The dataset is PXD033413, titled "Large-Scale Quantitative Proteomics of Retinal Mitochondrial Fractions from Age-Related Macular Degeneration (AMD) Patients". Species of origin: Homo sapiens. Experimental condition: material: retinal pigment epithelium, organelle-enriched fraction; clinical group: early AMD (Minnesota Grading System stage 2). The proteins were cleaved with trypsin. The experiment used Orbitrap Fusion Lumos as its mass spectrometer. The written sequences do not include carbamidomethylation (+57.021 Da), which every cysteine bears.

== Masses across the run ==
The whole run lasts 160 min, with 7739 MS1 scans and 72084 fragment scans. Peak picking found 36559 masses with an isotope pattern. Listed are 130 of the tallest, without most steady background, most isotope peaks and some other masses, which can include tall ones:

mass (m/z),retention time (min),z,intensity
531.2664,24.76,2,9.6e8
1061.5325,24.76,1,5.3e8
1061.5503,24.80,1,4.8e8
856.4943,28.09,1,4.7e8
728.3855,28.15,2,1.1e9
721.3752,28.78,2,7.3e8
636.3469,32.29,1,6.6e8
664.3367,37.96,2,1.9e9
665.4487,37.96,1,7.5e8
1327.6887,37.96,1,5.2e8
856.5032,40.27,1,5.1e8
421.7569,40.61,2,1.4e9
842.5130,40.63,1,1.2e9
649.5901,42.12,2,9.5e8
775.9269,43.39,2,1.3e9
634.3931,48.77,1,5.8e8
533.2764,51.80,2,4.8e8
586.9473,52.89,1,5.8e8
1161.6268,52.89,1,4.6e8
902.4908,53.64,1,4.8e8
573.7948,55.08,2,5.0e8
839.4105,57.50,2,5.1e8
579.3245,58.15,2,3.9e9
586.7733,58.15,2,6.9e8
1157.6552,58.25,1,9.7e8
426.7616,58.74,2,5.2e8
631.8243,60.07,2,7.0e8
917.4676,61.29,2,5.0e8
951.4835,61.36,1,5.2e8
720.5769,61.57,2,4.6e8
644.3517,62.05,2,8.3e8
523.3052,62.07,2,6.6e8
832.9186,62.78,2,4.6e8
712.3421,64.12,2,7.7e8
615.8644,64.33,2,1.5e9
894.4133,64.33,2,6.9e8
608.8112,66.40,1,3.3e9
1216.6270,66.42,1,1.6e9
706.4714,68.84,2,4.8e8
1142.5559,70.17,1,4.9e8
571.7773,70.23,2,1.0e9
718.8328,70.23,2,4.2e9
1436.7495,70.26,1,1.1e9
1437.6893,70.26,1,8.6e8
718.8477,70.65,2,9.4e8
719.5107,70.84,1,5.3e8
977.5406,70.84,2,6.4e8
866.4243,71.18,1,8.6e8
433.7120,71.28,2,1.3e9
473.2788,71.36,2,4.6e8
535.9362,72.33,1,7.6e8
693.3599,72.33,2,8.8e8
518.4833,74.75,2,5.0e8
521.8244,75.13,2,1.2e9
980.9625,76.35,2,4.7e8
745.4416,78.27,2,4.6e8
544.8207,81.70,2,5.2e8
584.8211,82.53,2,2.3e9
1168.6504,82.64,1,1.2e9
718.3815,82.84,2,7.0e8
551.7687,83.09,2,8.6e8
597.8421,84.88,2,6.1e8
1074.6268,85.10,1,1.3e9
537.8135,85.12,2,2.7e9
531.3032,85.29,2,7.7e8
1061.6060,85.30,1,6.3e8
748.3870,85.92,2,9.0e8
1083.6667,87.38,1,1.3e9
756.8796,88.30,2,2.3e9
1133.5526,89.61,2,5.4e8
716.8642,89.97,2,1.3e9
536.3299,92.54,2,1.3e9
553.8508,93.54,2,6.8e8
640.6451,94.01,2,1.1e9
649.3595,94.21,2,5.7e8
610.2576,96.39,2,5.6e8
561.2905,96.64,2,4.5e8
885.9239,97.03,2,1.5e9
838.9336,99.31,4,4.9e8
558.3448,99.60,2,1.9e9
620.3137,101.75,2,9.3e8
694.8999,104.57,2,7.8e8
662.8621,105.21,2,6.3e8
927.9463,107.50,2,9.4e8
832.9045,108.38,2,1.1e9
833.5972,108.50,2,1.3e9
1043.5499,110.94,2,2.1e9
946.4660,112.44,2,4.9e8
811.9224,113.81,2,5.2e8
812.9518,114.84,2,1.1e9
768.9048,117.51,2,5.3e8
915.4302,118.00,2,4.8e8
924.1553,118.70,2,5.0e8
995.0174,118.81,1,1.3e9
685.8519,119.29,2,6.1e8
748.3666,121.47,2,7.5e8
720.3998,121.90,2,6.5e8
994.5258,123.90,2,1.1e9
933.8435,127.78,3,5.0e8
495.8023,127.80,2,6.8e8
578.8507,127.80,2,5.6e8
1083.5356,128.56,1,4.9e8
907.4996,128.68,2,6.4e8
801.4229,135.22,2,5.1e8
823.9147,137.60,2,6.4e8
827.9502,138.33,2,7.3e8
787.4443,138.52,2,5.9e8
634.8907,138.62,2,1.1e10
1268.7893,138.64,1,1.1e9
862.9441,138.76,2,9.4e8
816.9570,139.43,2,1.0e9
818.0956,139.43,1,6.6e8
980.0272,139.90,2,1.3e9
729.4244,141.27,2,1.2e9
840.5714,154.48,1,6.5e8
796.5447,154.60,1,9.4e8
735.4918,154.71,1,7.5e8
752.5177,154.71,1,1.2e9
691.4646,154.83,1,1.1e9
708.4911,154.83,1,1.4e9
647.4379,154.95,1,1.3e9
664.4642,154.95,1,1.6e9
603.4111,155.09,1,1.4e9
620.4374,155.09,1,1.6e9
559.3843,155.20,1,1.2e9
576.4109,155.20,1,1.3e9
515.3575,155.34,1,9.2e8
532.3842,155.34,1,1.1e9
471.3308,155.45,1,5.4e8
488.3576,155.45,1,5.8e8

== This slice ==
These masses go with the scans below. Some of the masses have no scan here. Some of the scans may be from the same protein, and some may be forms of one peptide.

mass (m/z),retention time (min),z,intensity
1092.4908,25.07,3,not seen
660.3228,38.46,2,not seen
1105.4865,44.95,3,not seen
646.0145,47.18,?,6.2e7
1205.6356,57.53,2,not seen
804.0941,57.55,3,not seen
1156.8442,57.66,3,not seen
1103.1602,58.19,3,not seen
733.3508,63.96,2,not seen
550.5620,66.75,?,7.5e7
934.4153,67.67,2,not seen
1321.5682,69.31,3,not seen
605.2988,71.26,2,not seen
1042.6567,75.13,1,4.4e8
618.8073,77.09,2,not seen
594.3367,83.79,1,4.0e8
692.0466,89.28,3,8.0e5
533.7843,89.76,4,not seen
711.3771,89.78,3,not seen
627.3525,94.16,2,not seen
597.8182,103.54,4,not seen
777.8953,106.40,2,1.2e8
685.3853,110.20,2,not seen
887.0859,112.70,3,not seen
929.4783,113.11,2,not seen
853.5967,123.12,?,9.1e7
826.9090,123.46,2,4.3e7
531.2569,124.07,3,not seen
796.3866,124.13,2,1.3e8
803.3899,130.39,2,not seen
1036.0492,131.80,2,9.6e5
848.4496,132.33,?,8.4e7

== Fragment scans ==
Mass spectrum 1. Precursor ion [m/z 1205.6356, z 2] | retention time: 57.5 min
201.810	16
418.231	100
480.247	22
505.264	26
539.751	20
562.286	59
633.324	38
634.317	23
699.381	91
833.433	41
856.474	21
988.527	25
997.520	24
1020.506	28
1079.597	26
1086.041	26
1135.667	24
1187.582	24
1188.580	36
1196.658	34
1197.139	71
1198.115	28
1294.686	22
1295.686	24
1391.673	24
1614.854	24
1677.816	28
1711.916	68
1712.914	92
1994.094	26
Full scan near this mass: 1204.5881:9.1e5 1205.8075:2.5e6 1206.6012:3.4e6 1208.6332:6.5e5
Matched peaks: 418.231 y(4), 505.264 y(5), 562.286 y(6), 633.324 y(7), 833.433 y(9), 1614.854 y(15), 1711.916 y(16), 699.381 b(7), 988.527 b(19)-NH3^2+, 1197.139 precursor-NH3^2+, 1712.914 y(16) isotope
Likeliest peptide: KLASQGNPPLKEWQSLAGSPSSK
Probability correct: 0.90
Protein: Peroxisomal bifunctional enzyme (EHHADH, Q08426)

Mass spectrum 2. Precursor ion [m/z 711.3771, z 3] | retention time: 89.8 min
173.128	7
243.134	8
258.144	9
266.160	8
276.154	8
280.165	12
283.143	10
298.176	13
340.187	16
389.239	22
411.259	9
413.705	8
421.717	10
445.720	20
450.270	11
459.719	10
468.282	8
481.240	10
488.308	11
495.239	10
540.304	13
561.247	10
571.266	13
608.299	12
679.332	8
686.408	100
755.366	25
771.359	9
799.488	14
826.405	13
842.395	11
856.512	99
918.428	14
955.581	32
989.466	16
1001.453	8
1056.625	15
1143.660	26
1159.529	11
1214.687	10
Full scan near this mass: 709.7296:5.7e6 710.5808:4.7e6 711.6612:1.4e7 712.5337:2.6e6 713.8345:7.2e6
Matched peaks: 276.154 y(2), 389.239 y(3), 488.308 y(4), 686.408 y(6), 799.488 y(7), 856.512 y(8), 955.581 y(9), 1056.625 y(10), 1143.660 y(11), 1214.687 y(12), 266.160 b(2), 608.299 b(6), 755.366 b(7), 918.428 b(8), 459.719 b(8)^2+, 989.466 b(9), 495.239 b(9)^2+, 258.144 y(2)-H2O, 1159.529 b(11)-H2O, 243.134 internal-LE, 280.165 internal-PTV-H2O, 298.176 internal-PTV, 411.259 internal-LPTV, 540.304 internal-PTVLE
Likeliest peptide: HKGGPMFYASTVGLPTVLEK
Probability correct: 0.99
Protein: Peroxisomal bifunctional enzyme (EHHADH, Q08426)

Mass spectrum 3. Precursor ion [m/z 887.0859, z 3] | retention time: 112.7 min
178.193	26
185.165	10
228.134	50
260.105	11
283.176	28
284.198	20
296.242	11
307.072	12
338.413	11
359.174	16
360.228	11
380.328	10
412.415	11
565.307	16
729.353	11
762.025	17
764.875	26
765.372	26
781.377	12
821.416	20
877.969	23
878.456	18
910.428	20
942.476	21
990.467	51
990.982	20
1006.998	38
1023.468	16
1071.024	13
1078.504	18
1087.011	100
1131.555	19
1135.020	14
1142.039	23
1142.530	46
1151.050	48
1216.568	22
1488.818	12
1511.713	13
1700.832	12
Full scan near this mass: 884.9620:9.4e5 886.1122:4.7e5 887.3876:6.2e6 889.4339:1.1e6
Matched peaks: 565.307 y(4), 781.377 y(6), 910.428 y(7), 729.353 y(11)^2+, 764.875 y(12)^2+, 821.416 y(13)^2+, 877.969 y(14)^2+, 942.476 y(15)^2+, 1006.998 y(16)^2+, 1087.011 y(17)^2+, 1151.050 y(18)^2+, 1216.568 y(19)^2+, 228.134 b(3), 359.174 b(4), 1511.713 y(12)-NH3, 1078.504 y(17)-NH3^2+, 1142.039 y(18)-H2O^2+, 1142.530 y(18)-NH3^2+, 260.105 internal-MQ, 765.372 y(12)^2+ isotope
Likeliest peptide: GGLMQCEELIAYLRDESEFRDK
Probability correct: 0.99
Protein: Integrin alpha-V (ITGAV, P06756)

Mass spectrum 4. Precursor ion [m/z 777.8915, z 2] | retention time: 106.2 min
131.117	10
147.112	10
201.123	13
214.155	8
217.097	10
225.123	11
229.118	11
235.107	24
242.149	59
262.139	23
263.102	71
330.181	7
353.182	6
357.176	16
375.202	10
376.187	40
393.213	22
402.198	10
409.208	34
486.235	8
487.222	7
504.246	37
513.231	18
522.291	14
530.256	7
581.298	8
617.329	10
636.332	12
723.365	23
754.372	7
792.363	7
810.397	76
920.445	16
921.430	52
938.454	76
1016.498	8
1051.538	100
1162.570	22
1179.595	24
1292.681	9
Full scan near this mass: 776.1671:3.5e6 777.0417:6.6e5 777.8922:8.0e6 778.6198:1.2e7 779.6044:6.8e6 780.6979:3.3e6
Matched peaks: 147.112 y(1), 262.139 y(2), 409.208 y(3), 522.291 y(4), 636.332 y(5), 723.365 y(6), 810.397 y(7), 938.454 y(8), 1051.538 y(9), 1179.595 y(10), 1292.681 y(11), 263.102 b(2), 376.187 b(3), 504.246 b(4), 617.329 b(5), 353.182 y(6)-H2O^2+, 920.445 y(8)-H2O, 921.430 y(8)-NH3, 1162.570 y(10)-NH3, 581.298 y(10)-H2O^2+, 486.235 b(4)-H2O, 487.222 b(4)-NH3, 235.107 a(2), 201.123 internal-DL-CO, 214.155 internal-LQ-CO, 229.118 internal-DL, 242.149 internal-LQ, 357.176 internal-DLQ, 375.202 internal-NLF, 402.198 internal-SSNL
Likeliest peptide: FDLQIQSSNLFDK
Probability correct: 0.99
Protein: Integrin alpha-V (ITGAV, P06756)

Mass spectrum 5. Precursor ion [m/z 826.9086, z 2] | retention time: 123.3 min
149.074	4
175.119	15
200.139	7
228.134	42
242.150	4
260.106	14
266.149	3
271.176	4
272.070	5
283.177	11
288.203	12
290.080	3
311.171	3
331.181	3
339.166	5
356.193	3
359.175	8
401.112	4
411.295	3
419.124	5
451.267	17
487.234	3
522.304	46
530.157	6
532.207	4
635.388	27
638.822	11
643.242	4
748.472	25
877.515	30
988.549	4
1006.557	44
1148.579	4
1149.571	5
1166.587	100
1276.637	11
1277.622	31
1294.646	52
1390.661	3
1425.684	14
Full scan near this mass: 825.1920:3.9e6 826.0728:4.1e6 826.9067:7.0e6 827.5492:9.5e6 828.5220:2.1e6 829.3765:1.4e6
Matched peaks: 175.119 y(1), 288.203 y(2), 451.267 y(3), 522.304 y(4), 635.388 y(5), 748.472 y(6), 877.515 y(7), 1006.557 y(8), 1166.587 y(9), 1294.646 y(10), 1425.684 y(11), 228.134 b(3), 359.175 b(4), 487.234 b(5), 271.176 y(2)-NH3, 988.549 y(8)-H2O, 1148.579 y(9)-H2O, 1149.571 y(9)-NH3, 1276.637 y(10)-H2O, 1277.622 y(10)-NH3, 638.822 y(10)-H2O^2+, 200.139 a(3), 331.181 a(4), 260.106 internal-MQ, 272.070 internal-CE-H2O, 290.080 internal-CE, 401.112 internal-CEE-H2O, 419.124 internal-CEE, 532.207 internal-CEEL
Likeliest peptide: GGLMQCEELIAYLR
Probability correct: 0.99
Protein: Integrin alpha-V (ITGAV, P06756)

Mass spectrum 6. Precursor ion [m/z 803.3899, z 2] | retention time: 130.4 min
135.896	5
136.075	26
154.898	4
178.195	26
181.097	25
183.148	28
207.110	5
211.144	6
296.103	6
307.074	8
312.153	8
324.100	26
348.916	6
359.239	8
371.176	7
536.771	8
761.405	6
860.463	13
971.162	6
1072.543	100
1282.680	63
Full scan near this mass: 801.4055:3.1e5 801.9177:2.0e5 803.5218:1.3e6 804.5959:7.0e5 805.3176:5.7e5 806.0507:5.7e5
Matched peaks: 359.239 y(3), 860.463 y(7), 1072.543 y(9), 536.771 y(9)^2+, 1282.680 y(11), 324.100 b(2), 296.103 a(2), 183.148 internal-PI-CO, 211.144 internal-PI, 312.153 internal-PDV, 371.176 internal-CPI, 136.075 imm Y
Likeliest peptide: YCPIPDVLCELGR[Methyl]
Probability correct: 0.30
Also possible: YCPIPDVLCE[Methyl]LGR - 0.05; another sequence or form - 0.65
These differ only in where the modification sits.
Protein: Peroxisomal bifunctional enzyme (EHHADH, Q08426), if the peptide is right

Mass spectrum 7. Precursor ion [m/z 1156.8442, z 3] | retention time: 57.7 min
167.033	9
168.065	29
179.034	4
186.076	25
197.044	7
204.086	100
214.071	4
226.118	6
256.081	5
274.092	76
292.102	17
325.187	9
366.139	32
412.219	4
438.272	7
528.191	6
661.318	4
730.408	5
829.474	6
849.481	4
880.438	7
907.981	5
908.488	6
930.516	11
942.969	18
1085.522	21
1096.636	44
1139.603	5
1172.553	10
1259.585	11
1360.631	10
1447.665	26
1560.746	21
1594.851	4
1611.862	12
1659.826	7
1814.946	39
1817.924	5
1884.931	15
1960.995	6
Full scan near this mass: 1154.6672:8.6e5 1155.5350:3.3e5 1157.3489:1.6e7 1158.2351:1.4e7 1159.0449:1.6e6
Matched peaks: 730.408 y(7), 829.474 y(8), 1096.636 y(11), 168.065 HexNAc-2H2O, 186.076 HexNAc-H2O, 204.086 HexNAc, 274.092 NeuAc-H2O, 292.102 NeuAc, 366.139 HexHexNAc, 528.191 Hex2HexNAc, 907.981 Y1^2+, 1611.862 Y0, 1814.946 Y1, 1960.995 Y1+Fuc, 226.118 internal-QP, 908.488 Y1^2+ isotope
Likeliest peptide: AN[Glycan:HexNAc3Hex5Fuc1NeuAc1]TTQPGIVEGGQVLK
Probability correct: 0.90
Protein: Integrin alpha-V (ITGAV, P06756)

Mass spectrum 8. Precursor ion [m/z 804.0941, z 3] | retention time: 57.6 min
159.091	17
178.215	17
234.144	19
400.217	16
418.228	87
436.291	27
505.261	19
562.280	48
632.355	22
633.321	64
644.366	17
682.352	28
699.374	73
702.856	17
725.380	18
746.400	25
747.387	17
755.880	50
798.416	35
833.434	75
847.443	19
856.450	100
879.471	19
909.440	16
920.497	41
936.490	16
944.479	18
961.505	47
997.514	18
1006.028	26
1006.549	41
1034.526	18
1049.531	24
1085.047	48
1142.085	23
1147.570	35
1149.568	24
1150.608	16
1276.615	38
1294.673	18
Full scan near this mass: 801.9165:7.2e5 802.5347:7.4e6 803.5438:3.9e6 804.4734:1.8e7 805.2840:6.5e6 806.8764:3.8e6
Same neutral mass as scan 1, at another charge and at about the same time. Shared peaks include scan 1's b(7), y(4), y(5), y(6), y(7) and y(9).
Matched peaks: 234.144 y(2), 418.228 y(4), 505.261 y(5), 562.280 y(6), 633.321 y(7), 746.400 y(8), 833.434 y(9), 1147.570 y(11), 1276.615 y(12), 702.856 y(13)^2+, 856.450 y(16)^2+, 1049.531 y(20)^2+, 1085.047 y(21)^2+, 699.374 b(7), 632.355 b(12)^2+, 400.217 y(4)-H2O, 847.443 y(16)-H2O^2+, 682.352 b(7)-NH3, 798.416 precursor-NH3^3+, 436.291 internal-PPLK, 159.091 imm W
Likeliest peptide: KLASQGNPPLKEWQSLAGSPSSK
Probability correct: 0.99
Protein: Peroxisomal bifunctional enzyme (EHHADH, Q08426)

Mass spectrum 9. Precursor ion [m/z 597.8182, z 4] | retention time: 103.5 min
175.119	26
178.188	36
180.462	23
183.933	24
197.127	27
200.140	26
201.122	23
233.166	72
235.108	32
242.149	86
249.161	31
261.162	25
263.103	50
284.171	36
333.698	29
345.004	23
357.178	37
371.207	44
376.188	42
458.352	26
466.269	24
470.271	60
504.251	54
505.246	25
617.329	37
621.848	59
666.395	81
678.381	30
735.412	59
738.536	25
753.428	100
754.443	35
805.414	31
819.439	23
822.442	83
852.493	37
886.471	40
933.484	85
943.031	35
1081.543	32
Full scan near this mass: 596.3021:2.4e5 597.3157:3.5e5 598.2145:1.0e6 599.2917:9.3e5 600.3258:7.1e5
Compared with scan 4, the neutral mass is about 833.48 Da heavier. Shared peaks include scan 4's b(2), b(3), b(4) and b(5).
Matched peaks: 284.171 y(2), 371.207 y(3), 470.271 y(4), 666.395 y(6), 333.698 y(6)^2+, 753.428 y(7), 852.493 y(8), 621.848 y(11)^2+, 678.381 y(12)^2+, 735.412 y(13)^2+, 822.442 y(15)^2+, 886.471 y(16)^2+, 263.103 b(2), 376.188 b(3), 504.251 b(4), 617.329 b(5), 235.108 a(2), 197.127 internal-PV, 233.166 internal-LF-CO, 242.149 internal-LQ, 261.162 internal-LF, 357.178 internal-DLQ
Likeliest peptide: FDLQIQSSNLFDKVSPVVSHK
Probability correct: 0.99
Protein: Integrin alpha-V (ITGAV, P06756)

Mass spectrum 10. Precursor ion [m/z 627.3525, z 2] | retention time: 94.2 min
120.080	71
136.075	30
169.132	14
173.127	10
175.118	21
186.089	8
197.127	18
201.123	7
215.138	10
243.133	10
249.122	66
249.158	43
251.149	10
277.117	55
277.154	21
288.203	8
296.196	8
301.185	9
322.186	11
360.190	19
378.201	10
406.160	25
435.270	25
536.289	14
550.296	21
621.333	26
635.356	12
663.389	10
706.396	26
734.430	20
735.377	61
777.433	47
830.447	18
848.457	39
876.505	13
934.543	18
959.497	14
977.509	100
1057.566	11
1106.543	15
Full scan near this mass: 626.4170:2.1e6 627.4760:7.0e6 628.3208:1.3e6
Matched peaks: 175.118 y(1), 288.203 y(2), 830.447 y(6), 1057.566 y(8), 197.127 b(2), 296.196 b(3), 169.132 a(2), 136.075 imm Y
Likeliest peptide: PVVQHIYELR
Probability correct: 0.70
Also possible: another sequence or form - 0.30
Protein: Integrin alpha-V (ITGAV, P06756), if the peptide is right

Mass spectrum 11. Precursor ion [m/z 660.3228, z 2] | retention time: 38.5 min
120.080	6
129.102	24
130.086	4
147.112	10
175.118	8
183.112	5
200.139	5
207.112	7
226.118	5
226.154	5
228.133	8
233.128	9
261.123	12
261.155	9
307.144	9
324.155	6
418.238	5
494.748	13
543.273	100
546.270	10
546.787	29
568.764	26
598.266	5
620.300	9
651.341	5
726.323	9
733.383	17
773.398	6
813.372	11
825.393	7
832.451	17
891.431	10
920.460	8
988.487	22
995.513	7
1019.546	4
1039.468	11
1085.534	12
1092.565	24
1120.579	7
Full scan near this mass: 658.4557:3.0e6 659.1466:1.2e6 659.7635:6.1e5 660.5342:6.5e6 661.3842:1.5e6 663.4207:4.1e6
Matched peaks: 147.112 y(1), 261.155 y(2), 891.431 y(8), 988.487 y(9), 494.748 y(9)^2+, 1085.534 y(10), 543.273 y(10)^2+, 129.102 y(1)-H2O, 130.086 y(1)-NH3, 207.112 a(2), 598.266 internal-PPSCGV, 120.080 imm F
Likeliest peptide: FSPPSCGVQVNK
Probability correct: 0.90
Protein: UDP-GalNAc:beta-1,3-N-acetylgalactosaminyltransferase 2 (B3GALNT2, Q8NCR0)
Probably co-isolated: KATVFLNPAACK/2 at m/z 660.36, with 200.139 b(2), 307.144 y(2), 546.270 y(5), 773.398 y(7), 920.460 y(8), 1120.579 y(10)

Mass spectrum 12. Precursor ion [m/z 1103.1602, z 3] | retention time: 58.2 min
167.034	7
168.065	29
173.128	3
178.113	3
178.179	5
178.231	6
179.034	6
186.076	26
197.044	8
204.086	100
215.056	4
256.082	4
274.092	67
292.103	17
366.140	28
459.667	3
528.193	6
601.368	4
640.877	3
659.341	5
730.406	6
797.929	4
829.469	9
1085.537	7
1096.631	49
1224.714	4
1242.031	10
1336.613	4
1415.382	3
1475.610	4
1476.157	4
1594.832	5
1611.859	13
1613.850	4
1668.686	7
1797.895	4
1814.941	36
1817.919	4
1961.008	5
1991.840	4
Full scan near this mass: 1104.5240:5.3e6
Matched peaks: 601.368 y(6), 730.406 y(7), 829.469 y(8), 1096.631 y(11), 1224.714 y(12), 168.065 HexNAc-2H2O, 186.076 HexNAc-H2O, 204.086 HexNAc, 274.092 NeuAc-H2O, 292.103 NeuAc, 366.140 HexHexNAc, 528.193 Hex2HexNAc, 1611.859 Y0, 1814.941 Y1, 1961.008 Y1+Fuc
Likeliest peptide: AN[Glycan:HexNAc3Hex4Fuc1NeuAc1]TTQPGIVEGGQVLK via the M+1 peak
Probability correct: 0.90
Protein: Integrin alpha-V (ITGAV, P06756)

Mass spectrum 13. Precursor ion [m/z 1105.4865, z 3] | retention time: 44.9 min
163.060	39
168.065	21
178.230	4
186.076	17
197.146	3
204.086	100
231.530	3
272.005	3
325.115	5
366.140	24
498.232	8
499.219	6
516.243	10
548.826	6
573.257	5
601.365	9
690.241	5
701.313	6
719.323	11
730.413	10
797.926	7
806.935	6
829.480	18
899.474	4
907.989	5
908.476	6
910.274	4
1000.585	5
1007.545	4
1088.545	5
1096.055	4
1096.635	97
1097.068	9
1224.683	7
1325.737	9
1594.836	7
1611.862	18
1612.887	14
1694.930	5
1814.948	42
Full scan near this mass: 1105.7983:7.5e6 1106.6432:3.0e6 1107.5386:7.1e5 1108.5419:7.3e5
Matched peaks: 601.365 y(6), 730.413 y(7), 829.480 y(8), 1096.635 y(11), 548.826 y(11)^2+, 1224.683 y(12), 1325.737 y(13), 516.243 b(5), 498.232 b(5)-H2O, 499.219 b(5)-NH3, 168.065 HexNAc-2H2O, 186.076 HexNAc-H2O, 204.086 HexNAc, 366.140 HexHexNAc, 907.989 Y1^2+, 1611.862 Y0, 1814.948 Y1
Likeliest peptide: AN[Glycan:HexNAc2Hex8]TTQPGIVEGGQVLK
Probability correct: 0.90
Protein: Integrin alpha-V (ITGAV, P06756)

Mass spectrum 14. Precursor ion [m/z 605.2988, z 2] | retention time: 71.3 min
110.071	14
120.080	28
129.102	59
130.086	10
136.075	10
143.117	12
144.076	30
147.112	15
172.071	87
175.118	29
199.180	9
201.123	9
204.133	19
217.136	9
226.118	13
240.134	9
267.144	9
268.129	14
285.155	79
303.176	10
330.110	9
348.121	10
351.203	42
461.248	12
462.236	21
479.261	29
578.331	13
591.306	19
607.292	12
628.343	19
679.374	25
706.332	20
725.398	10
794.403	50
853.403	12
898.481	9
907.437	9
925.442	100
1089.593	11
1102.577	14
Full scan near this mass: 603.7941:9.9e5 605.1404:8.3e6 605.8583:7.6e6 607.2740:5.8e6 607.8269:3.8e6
Matched peaks: 147.112 y(1), 204.133 y(2), 351.203 y(3), 479.261 y(4), 578.331 y(5), 679.374 y(6), 794.403 y(7), 925.442 y(8), 172.071 b(2), 285.155 b(3), 129.102 y(1)-H2O, 130.086 y(1)-NH3, 461.248 y(4)-H2O, 462.236 y(4)-NH3, 907.437 y(8)-H2O, 267.144 b(3)-H2O, 268.129 b(3)-NH3, 144.076 a(2), 201.123 internal-TV, 330.110 internal-MDT-H2O, 348.121 internal-MDT, 120.080 imm F
Likeliest peptide: NGIMDTVQFGK
Probability correct: 0.99
Protein: MICOS complex subunit MIC27 (APOOL, Q6UXV4)

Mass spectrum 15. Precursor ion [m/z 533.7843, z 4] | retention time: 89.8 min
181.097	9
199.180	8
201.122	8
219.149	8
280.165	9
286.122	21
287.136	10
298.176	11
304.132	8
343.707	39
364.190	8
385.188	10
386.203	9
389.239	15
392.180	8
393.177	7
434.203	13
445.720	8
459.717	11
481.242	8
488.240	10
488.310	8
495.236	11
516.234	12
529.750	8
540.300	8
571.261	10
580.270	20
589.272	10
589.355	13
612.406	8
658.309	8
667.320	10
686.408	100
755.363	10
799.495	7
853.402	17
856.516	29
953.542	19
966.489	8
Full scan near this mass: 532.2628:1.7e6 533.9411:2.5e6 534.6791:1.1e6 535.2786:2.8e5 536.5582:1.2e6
Same neutral mass as scan 2, in a different charge state and at about the same time. Shared peaks include that scan's b(7), b(8)^2+, b(9)^2+, y(3), y(4), y(6), y(7) and y(8).
Matched peaks: 389.239 y(3), 488.310 y(4), 589.355 y(5), 686.408 y(6), 343.707 y(6)^2+, 799.495 y(7), 856.516 y(8), 755.363 b(7), 459.717 b(8)^2+, 495.236 b(9)^2+, 589.272 b(11)^2+, 667.320 b(13)^2+, 529.750 b(10)-H2O^2+, 580.270 b(11)-H2O^2+, 658.309 b(13)-H2O^2+, 201.122 internal-TV, 280.165 internal-PTV-H2O, 286.122 internal-GPM, 298.176 internal-PTV, 540.300 internal-PTVLE
Likeliest peptide: HKGGPMFYASTVGLPTVLEK
Probability correct: 0.99
Protein: Peroxisomal bifunctional enzyme (EHHADH, Q08426)

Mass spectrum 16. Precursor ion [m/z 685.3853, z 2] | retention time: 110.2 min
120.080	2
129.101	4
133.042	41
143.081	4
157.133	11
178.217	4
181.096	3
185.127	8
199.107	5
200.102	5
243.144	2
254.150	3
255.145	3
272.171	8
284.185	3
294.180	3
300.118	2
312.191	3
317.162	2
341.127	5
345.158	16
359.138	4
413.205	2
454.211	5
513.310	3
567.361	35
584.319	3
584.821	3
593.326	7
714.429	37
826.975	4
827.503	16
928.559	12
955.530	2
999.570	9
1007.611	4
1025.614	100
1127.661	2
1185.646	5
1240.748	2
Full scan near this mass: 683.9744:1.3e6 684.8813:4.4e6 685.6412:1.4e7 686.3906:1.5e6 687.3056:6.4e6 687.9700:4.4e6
Matched peaks: 272.171 y(2), 567.361 y(5), 714.429 y(6), 928.559 y(8), 1025.614 y(9), 513.310 y(9)^2+, 1185.646 y(10), 593.326 y(10)^2+, 185.127 b(2), 345.158 b(3), 255.145 y(2)-NH3, 1007.611 y(9)-H2O, 584.319 y(10)-H2O^2+, 157.133 a(2), 317.162 a(3), 181.096 internal-PT-H2O, 199.107 internal-PT, 294.180 internal-PTI-H2O, 312.191 internal-PTI, 341.127 internal-CPT-H2O, 359.138 internal-CPT, 120.080 imm F, 133.042 imm C(cam), 584.821 y(10)-H2O^2+ isotope
Likeliest peptide: ALCPTIFPVVPR
Probability correct: 0.99
Protein: Long-chain-fatty-acid--CoA ligase 6 (ACSL6, Q9UKU0)

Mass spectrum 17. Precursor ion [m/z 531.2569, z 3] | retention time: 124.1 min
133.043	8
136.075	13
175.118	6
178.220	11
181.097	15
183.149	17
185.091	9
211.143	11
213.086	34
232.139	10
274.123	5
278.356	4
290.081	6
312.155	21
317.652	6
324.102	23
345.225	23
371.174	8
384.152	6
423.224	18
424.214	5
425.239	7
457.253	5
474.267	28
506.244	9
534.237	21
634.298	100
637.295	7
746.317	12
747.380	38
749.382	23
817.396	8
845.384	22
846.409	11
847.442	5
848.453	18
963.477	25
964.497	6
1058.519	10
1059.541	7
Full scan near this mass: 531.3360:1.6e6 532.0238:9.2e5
Matched peaks: 175.118 y(1), 232.139 y(2), 345.225 y(3), 474.267 y(4), 634.298 y(5), 317.652 y(5)^2+, 747.380 y(6), 1058.519 y(9), 324.102 b(2), 534.237 b(4), 746.317 b(6), 845.384 b(7), 506.244 a(4), 183.149 internal-PI-CO, 185.091 internal-PD-CO, 211.143 internal-PI, 213.086 internal-PD, 274.123 internal-LC, 290.081 internal-CE, 312.155 internal-PDV, 371.174 internal-CPI, 423.224 internal-PIPD, 425.239 internal-IPDV, 133.043 imm C(cam), 136.075 imm Y
Likeliest peptide: YCPIPDVLCELGR
Probability correct: 0.99
Protein: Peroxisomal bifunctional enzyme (EHHADH, Q08426)

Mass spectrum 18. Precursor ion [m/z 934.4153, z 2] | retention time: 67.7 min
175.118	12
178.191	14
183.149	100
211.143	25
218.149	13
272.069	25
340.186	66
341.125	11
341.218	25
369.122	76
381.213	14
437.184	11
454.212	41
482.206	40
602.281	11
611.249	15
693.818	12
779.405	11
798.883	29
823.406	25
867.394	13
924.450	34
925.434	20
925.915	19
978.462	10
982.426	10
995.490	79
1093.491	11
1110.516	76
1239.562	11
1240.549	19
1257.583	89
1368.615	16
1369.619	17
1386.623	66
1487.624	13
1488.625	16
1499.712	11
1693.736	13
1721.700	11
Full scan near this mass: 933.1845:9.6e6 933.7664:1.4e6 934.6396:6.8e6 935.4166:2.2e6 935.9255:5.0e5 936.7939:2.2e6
Matched peaks: 218.149 y(2), 381.213 y(3), 823.406 y(7), 924.450 y(8), 995.490 y(9), 1110.516 y(10), 1257.583 y(11), 1386.623 y(12), 693.818 y(12)^2+, 1499.712 y(13), 798.883 y(14)^2+, 272.069 b(2), 369.122 b(3), 482.206 b(4), 611.249 b(5), 1487.624 b(13), 454.212 y(8)-NH3^2+, 978.462 y(9)-NH3, 1093.491 y(10)-NH3, 1239.562 y(11)-H2O, 1240.549 y(11)-NH3, 1368.615 y(12)-H2O, 341.125 a(3), 183.149 internal-PI-CO, 211.143 internal-PI, 340.186 internal-PIE, 602.281 internal-PIEFD, 1369.619 y(12)-H2O isotope, 1488.625 b(13) isotope
Likeliest peptide: CQ[Ammonia-loss]PIEFDATGNRDYAK
Probability correct: 0.90
Protein: Integrin alpha-V (ITGAV, P06756)

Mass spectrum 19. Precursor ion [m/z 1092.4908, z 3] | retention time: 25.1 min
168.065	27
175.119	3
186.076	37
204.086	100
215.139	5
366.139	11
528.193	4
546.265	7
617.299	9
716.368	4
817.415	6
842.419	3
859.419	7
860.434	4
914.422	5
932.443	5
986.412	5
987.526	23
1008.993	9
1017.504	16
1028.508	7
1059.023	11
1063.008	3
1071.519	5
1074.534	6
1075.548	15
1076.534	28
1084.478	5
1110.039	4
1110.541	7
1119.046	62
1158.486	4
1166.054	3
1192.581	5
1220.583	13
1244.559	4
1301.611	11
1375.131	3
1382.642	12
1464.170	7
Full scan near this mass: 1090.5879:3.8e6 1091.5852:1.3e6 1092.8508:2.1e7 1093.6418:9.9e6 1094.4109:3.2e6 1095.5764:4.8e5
Matched peaks: 175.119 y(1), 546.265 y(5), 617.299 y(6), 716.368 y(7), 817.415 y(8), 932.443 y(9), 860.434 b(8), 842.419 b(8)-H2O, 1301.611 b(12)-NH3, 168.065 HexNAc-2H2O, 186.076 HexNAc-H2O, 204.086 HexNAc, 366.139 HexHexNAc, 528.193 Hex2HexNAc, 1017.504 Y0^2+, 1119.046 Y1^2+, 1220.583 Y2^2+, 1382.642 Y4^2+
Likeliest peptide: ISSLQTTEKN[Glycan:HexNAc3Hex3Fuc1]DTVAGQGER
Probability correct: 0.90
Protein: Integrin alpha-V (ITGAV, P06756)

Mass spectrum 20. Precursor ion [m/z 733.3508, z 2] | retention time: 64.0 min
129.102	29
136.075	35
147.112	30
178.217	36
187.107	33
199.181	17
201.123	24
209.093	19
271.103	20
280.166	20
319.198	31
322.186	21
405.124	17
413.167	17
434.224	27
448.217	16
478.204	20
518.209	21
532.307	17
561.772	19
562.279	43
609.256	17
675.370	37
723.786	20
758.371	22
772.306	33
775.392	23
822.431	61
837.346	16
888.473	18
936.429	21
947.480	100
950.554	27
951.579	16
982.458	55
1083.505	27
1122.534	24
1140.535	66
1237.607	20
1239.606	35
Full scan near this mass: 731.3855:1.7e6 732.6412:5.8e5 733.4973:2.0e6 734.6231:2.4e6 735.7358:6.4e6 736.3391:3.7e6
Matched peaks: no assignments
Likeliest peptide: unknown

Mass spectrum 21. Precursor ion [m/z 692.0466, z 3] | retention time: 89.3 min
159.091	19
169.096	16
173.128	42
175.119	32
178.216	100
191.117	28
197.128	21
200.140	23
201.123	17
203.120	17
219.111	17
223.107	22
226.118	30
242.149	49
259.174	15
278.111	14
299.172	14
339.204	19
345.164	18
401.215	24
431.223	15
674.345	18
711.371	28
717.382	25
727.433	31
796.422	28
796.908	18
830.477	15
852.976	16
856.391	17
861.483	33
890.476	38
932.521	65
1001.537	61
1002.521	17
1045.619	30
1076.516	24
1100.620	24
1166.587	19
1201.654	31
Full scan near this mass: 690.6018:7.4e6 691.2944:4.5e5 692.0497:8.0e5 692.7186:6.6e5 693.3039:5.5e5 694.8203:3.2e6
Matched peaks: 175.119 y(1), 401.215 y(3), 717.382 y(6), 830.477 y(7), 1001.537 y(9), 1100.620 y(10), 1201.654 y(11), 711.371 y(13)^2+, 796.422 y(15)^2+, 852.976 y(16)^2+, 242.149 b(3), 674.345 y(12)-NH3^2+, 299.172 internal-QLG
Likeliest peptide: GAIQLGIGYTVGNLTSKPER
Probability correct: 0.99
Protein: Phosphatidylinositol 4-phosphate 5-kinase type-1 beta (PIP5K1B, O14986)

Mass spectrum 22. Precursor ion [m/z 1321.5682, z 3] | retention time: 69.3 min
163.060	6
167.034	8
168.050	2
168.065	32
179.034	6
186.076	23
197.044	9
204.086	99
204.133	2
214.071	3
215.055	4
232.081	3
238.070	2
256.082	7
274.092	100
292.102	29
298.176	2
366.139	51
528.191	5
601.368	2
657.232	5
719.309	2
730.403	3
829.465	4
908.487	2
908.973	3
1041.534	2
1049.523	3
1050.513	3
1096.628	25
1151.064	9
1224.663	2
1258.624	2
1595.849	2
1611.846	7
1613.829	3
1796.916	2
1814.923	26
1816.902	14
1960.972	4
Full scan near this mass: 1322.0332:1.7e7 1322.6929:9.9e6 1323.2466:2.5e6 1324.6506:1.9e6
Matched peaks: 601.368 y(6), 730.403 y(7), 829.465 y(8), 1096.628 y(11), 1050.513 b(11)-H2O, 168.065 HexNAc-2H2O, 186.076 HexNAc-H2O, 204.086 HexNAc, 366.139 HexHexNAc, 528.191 Hex2HexNAc, 1611.846 Y0, 1814.923 Y1
Likeliest peptide: ANTTQPGIVEGGQVLK, glycosylated (about 2351 Da of glycan, composition uncertain)
Probability correct: 0.90
Protein: Integrin alpha-V (ITGAV, P06756)

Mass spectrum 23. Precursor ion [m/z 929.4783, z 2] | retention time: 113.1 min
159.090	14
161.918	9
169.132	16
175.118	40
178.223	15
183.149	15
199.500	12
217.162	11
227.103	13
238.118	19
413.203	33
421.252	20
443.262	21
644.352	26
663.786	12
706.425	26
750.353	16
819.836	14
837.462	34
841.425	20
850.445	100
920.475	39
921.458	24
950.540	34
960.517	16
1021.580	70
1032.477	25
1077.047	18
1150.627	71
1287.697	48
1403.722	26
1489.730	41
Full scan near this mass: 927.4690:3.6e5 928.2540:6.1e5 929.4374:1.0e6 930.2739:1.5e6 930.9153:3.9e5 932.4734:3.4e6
Matched peaks: 175.118 y(1), 421.252 y(3), 706.425 y(6), 837.462 y(7), 950.540 y(8), 1021.580 y(9), 1150.627 y(10), 1287.697 y(11), 644.352 y(11)^2+, 1489.730 y(13), 850.445 y(15)^2+, 841.425 y(15)-H2O^2+, 238.118 b(3)-H2O, 920.475 precursor-H2O^2+, 413.203 internal-PLSD
Likeliest peptide: GTPLSDHEALMATLFVR
Probability correct: 0.99
Protein: Sphingomyelin phosphodiesterase 2 (SMPD2, O60906)

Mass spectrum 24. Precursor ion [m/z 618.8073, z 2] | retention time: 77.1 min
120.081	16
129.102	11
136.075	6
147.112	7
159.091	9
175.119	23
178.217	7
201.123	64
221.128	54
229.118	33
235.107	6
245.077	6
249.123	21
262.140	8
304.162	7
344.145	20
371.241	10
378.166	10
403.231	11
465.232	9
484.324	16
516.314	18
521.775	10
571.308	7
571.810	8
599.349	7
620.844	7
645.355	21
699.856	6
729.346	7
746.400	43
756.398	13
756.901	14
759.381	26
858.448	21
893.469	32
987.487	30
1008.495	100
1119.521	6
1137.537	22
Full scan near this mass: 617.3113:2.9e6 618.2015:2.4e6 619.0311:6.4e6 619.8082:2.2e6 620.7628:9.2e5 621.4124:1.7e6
Matched peaks: 175.119 y(1), 304.162 y(2), 403.231 y(3), 516.314 y(4), 645.355 y(5), 746.400 y(6), 893.469 y(7), 1008.495 y(8), 1137.537 y(9), 229.118 b(2), 344.145 b(3), 1119.521 y(9)-H2O, 201.123 a(2), 245.077 internal-ED, 120.081 imm F
Likeliest peptide: VEDFTELVER
Probability correct: 0.99
Protein: Glycine dehydrogenase (decarboxylating), mitochondrial (GLDC, P23378)
Probably co-isolated: TFEVCDLPVR/2 at m/z 618.31, with 249.123 b(2), 371.241 y(3), 378.166 b(3), 484.324 y(4), 599.349 y(5), 759.381 y(6), 858.448 y(7), 987.487 y(8)

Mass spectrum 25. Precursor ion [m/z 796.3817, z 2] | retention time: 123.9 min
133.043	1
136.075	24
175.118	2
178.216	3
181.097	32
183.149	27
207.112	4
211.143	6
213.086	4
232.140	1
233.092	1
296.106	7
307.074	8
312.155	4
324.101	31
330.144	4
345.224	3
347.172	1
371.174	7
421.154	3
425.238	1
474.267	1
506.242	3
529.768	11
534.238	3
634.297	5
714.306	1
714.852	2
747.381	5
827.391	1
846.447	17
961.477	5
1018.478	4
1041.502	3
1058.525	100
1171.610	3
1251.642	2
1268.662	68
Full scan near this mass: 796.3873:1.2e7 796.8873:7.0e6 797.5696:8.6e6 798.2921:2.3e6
Same neutral mass as scan 17, at another charge and at about the same time. The peaks in common include scan 17's b(4), y(1), y(2), y(3), y(4), y(5), y(6) and y(9).
Matched peaks: 175.118 y(1), 232.140 y(2), 345.224 y(3), 474.267 y(4), 634.297 y(5), 747.381 y(6), 846.447 y(7), 961.477 y(8), 1058.525 y(9), 529.768 y(9)^2+, 1171.610 y(10), 1268.662 y(11), 714.852 y(12)^2+, 324.101 b(2), 421.154 b(3), 534.238 b(4), 1041.502 y(9)-NH3, 1251.642 y(11)-NH3, 296.106 a(2), 506.242 a(4), 183.149 internal-PI-CO, 211.143 internal-PI, 213.086 internal-PD, 312.155 internal-PDV, 371.174 internal-CPI, 425.238 internal-IPDV, 714.306 internal-PDVLCE, 133.043 imm C(cam), 136.075 imm Y
Likeliest peptide: YCPIPDVLCELGR
Probability correct: 0.99
Protein: Peroxisomal bifunctional enzyme (EHHADH, Q08426)

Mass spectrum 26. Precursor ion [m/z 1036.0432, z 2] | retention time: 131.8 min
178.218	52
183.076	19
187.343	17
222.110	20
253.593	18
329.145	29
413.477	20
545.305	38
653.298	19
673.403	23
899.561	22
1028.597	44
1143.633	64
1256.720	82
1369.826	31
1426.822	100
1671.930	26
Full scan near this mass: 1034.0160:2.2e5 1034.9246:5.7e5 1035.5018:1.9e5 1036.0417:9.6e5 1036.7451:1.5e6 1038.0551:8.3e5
Matched peaks: 545.305 y(4), 673.403 y(5), 899.561 y(7), 1028.597 y(8), 1143.633 y(9), 1256.720 y(10), 1369.826 y(11), 1426.822 y(12), 1671.930 y(14), 329.145 b(3), 183.076 b(2)-NH3
Likeliest peptide: AQEANMGLLDEILKQEIR
Probability correct: 0.99
Protein: Alpha-aminoadipic semialdehyde synthase, mitochondrial (AASS, Q9UDR5)

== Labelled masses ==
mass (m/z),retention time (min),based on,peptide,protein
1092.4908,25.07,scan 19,ISSLQTTEKN[Glycan:HexNAc3Hex3Fuc1]DTVAGQGER,ITGAV
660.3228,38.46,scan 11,FSPPSCGVQVNK,B3GALNT2
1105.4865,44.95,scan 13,AN[Glycan:HexNAc2Hex8]TTQPGIVEGGQVLK,ITGAV
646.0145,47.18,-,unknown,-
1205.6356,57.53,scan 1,KLASQGNPPLKEWQSLAGSPSSK,EHHADH
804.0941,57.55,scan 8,KLASQGNPPLKEWQSLAGSPSSK,EHHADH
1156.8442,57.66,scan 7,AN[Glycan:HexNAc3Hex5Fuc1NeuAc1]TTQPGIVEGGQVLK,ITGAV
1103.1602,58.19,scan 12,AN[Glycan:HexNAc3Hex4Fuc1NeuAc1]TTQPGIVEGGQVLK via the M+1 peak,ITGAV
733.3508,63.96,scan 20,unknown,-
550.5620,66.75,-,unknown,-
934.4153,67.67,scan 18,CQ[Ammonia-loss]PIEFDATGNRDYAK,ITGAV
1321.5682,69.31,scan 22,"ANTTQPGIVEGGQVLK, glycosylated (about 2351 Da of glycan, composition uncertain)",ITGAV
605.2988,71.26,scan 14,NGIMDTVQFGK,APOOL
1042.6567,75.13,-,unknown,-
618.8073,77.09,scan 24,VEDFTELVER,GLDC
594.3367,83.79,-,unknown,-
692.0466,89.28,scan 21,GAIQLGIGYTVGNLTSKPER,PIP5K1B
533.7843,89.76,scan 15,HKGGPMFYASTVGLPTVLEK,EHHADH
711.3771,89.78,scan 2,HKGGPMFYASTVGLPTVLEK,EHHADH
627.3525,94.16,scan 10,PVVQHIYELR (uncertain),"ITGAV, if the peptide is right"
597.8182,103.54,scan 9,FDLQIQSSNLFDKVSPVVSHK,ITGAV
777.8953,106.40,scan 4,FDLQIQSSNLFDK,ITGAV
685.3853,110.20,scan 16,ALCPTIFPVVPR,ACSL6
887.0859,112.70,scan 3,GGLMQCEELIAYLRDESEFRDK,ITGAV
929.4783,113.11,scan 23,GTPLSDHEALMATLFVR,SMPD2
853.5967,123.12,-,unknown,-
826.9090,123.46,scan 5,GGLMQCEELIAYLR,ITGAV
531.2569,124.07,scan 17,YCPIPDVLCELGR,EHHADH
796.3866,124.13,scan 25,YCPIPDVLCELGR,EHHADH
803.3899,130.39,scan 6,YCPIPDVLCELGR[Methyl] (only a guess),"EHHADH, if the peptide is right"
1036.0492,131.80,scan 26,AQEANMGLLDEILKQEIR,AASS
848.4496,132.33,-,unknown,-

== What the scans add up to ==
- Scans 1, 2, 8, 15, 17 and 25: 3 peptides of Peroxisomal bifunctional enzyme (EHHADH, Q08426). These scans cover residues 558-570, 659-678 and 700-722 of its 723 residues. Scan 6 may belong here too.
- Scans 3, 4, 5, 7, 9, 12, 13, 18, 19 and 22: 7 peptides of Integrin alpha-V (ITGAV, P06756). These scans cover residues 73-88, 97-112, 560-581, 743-763 and 865-883 of its 1048 residues. Scan 10 may belong here too.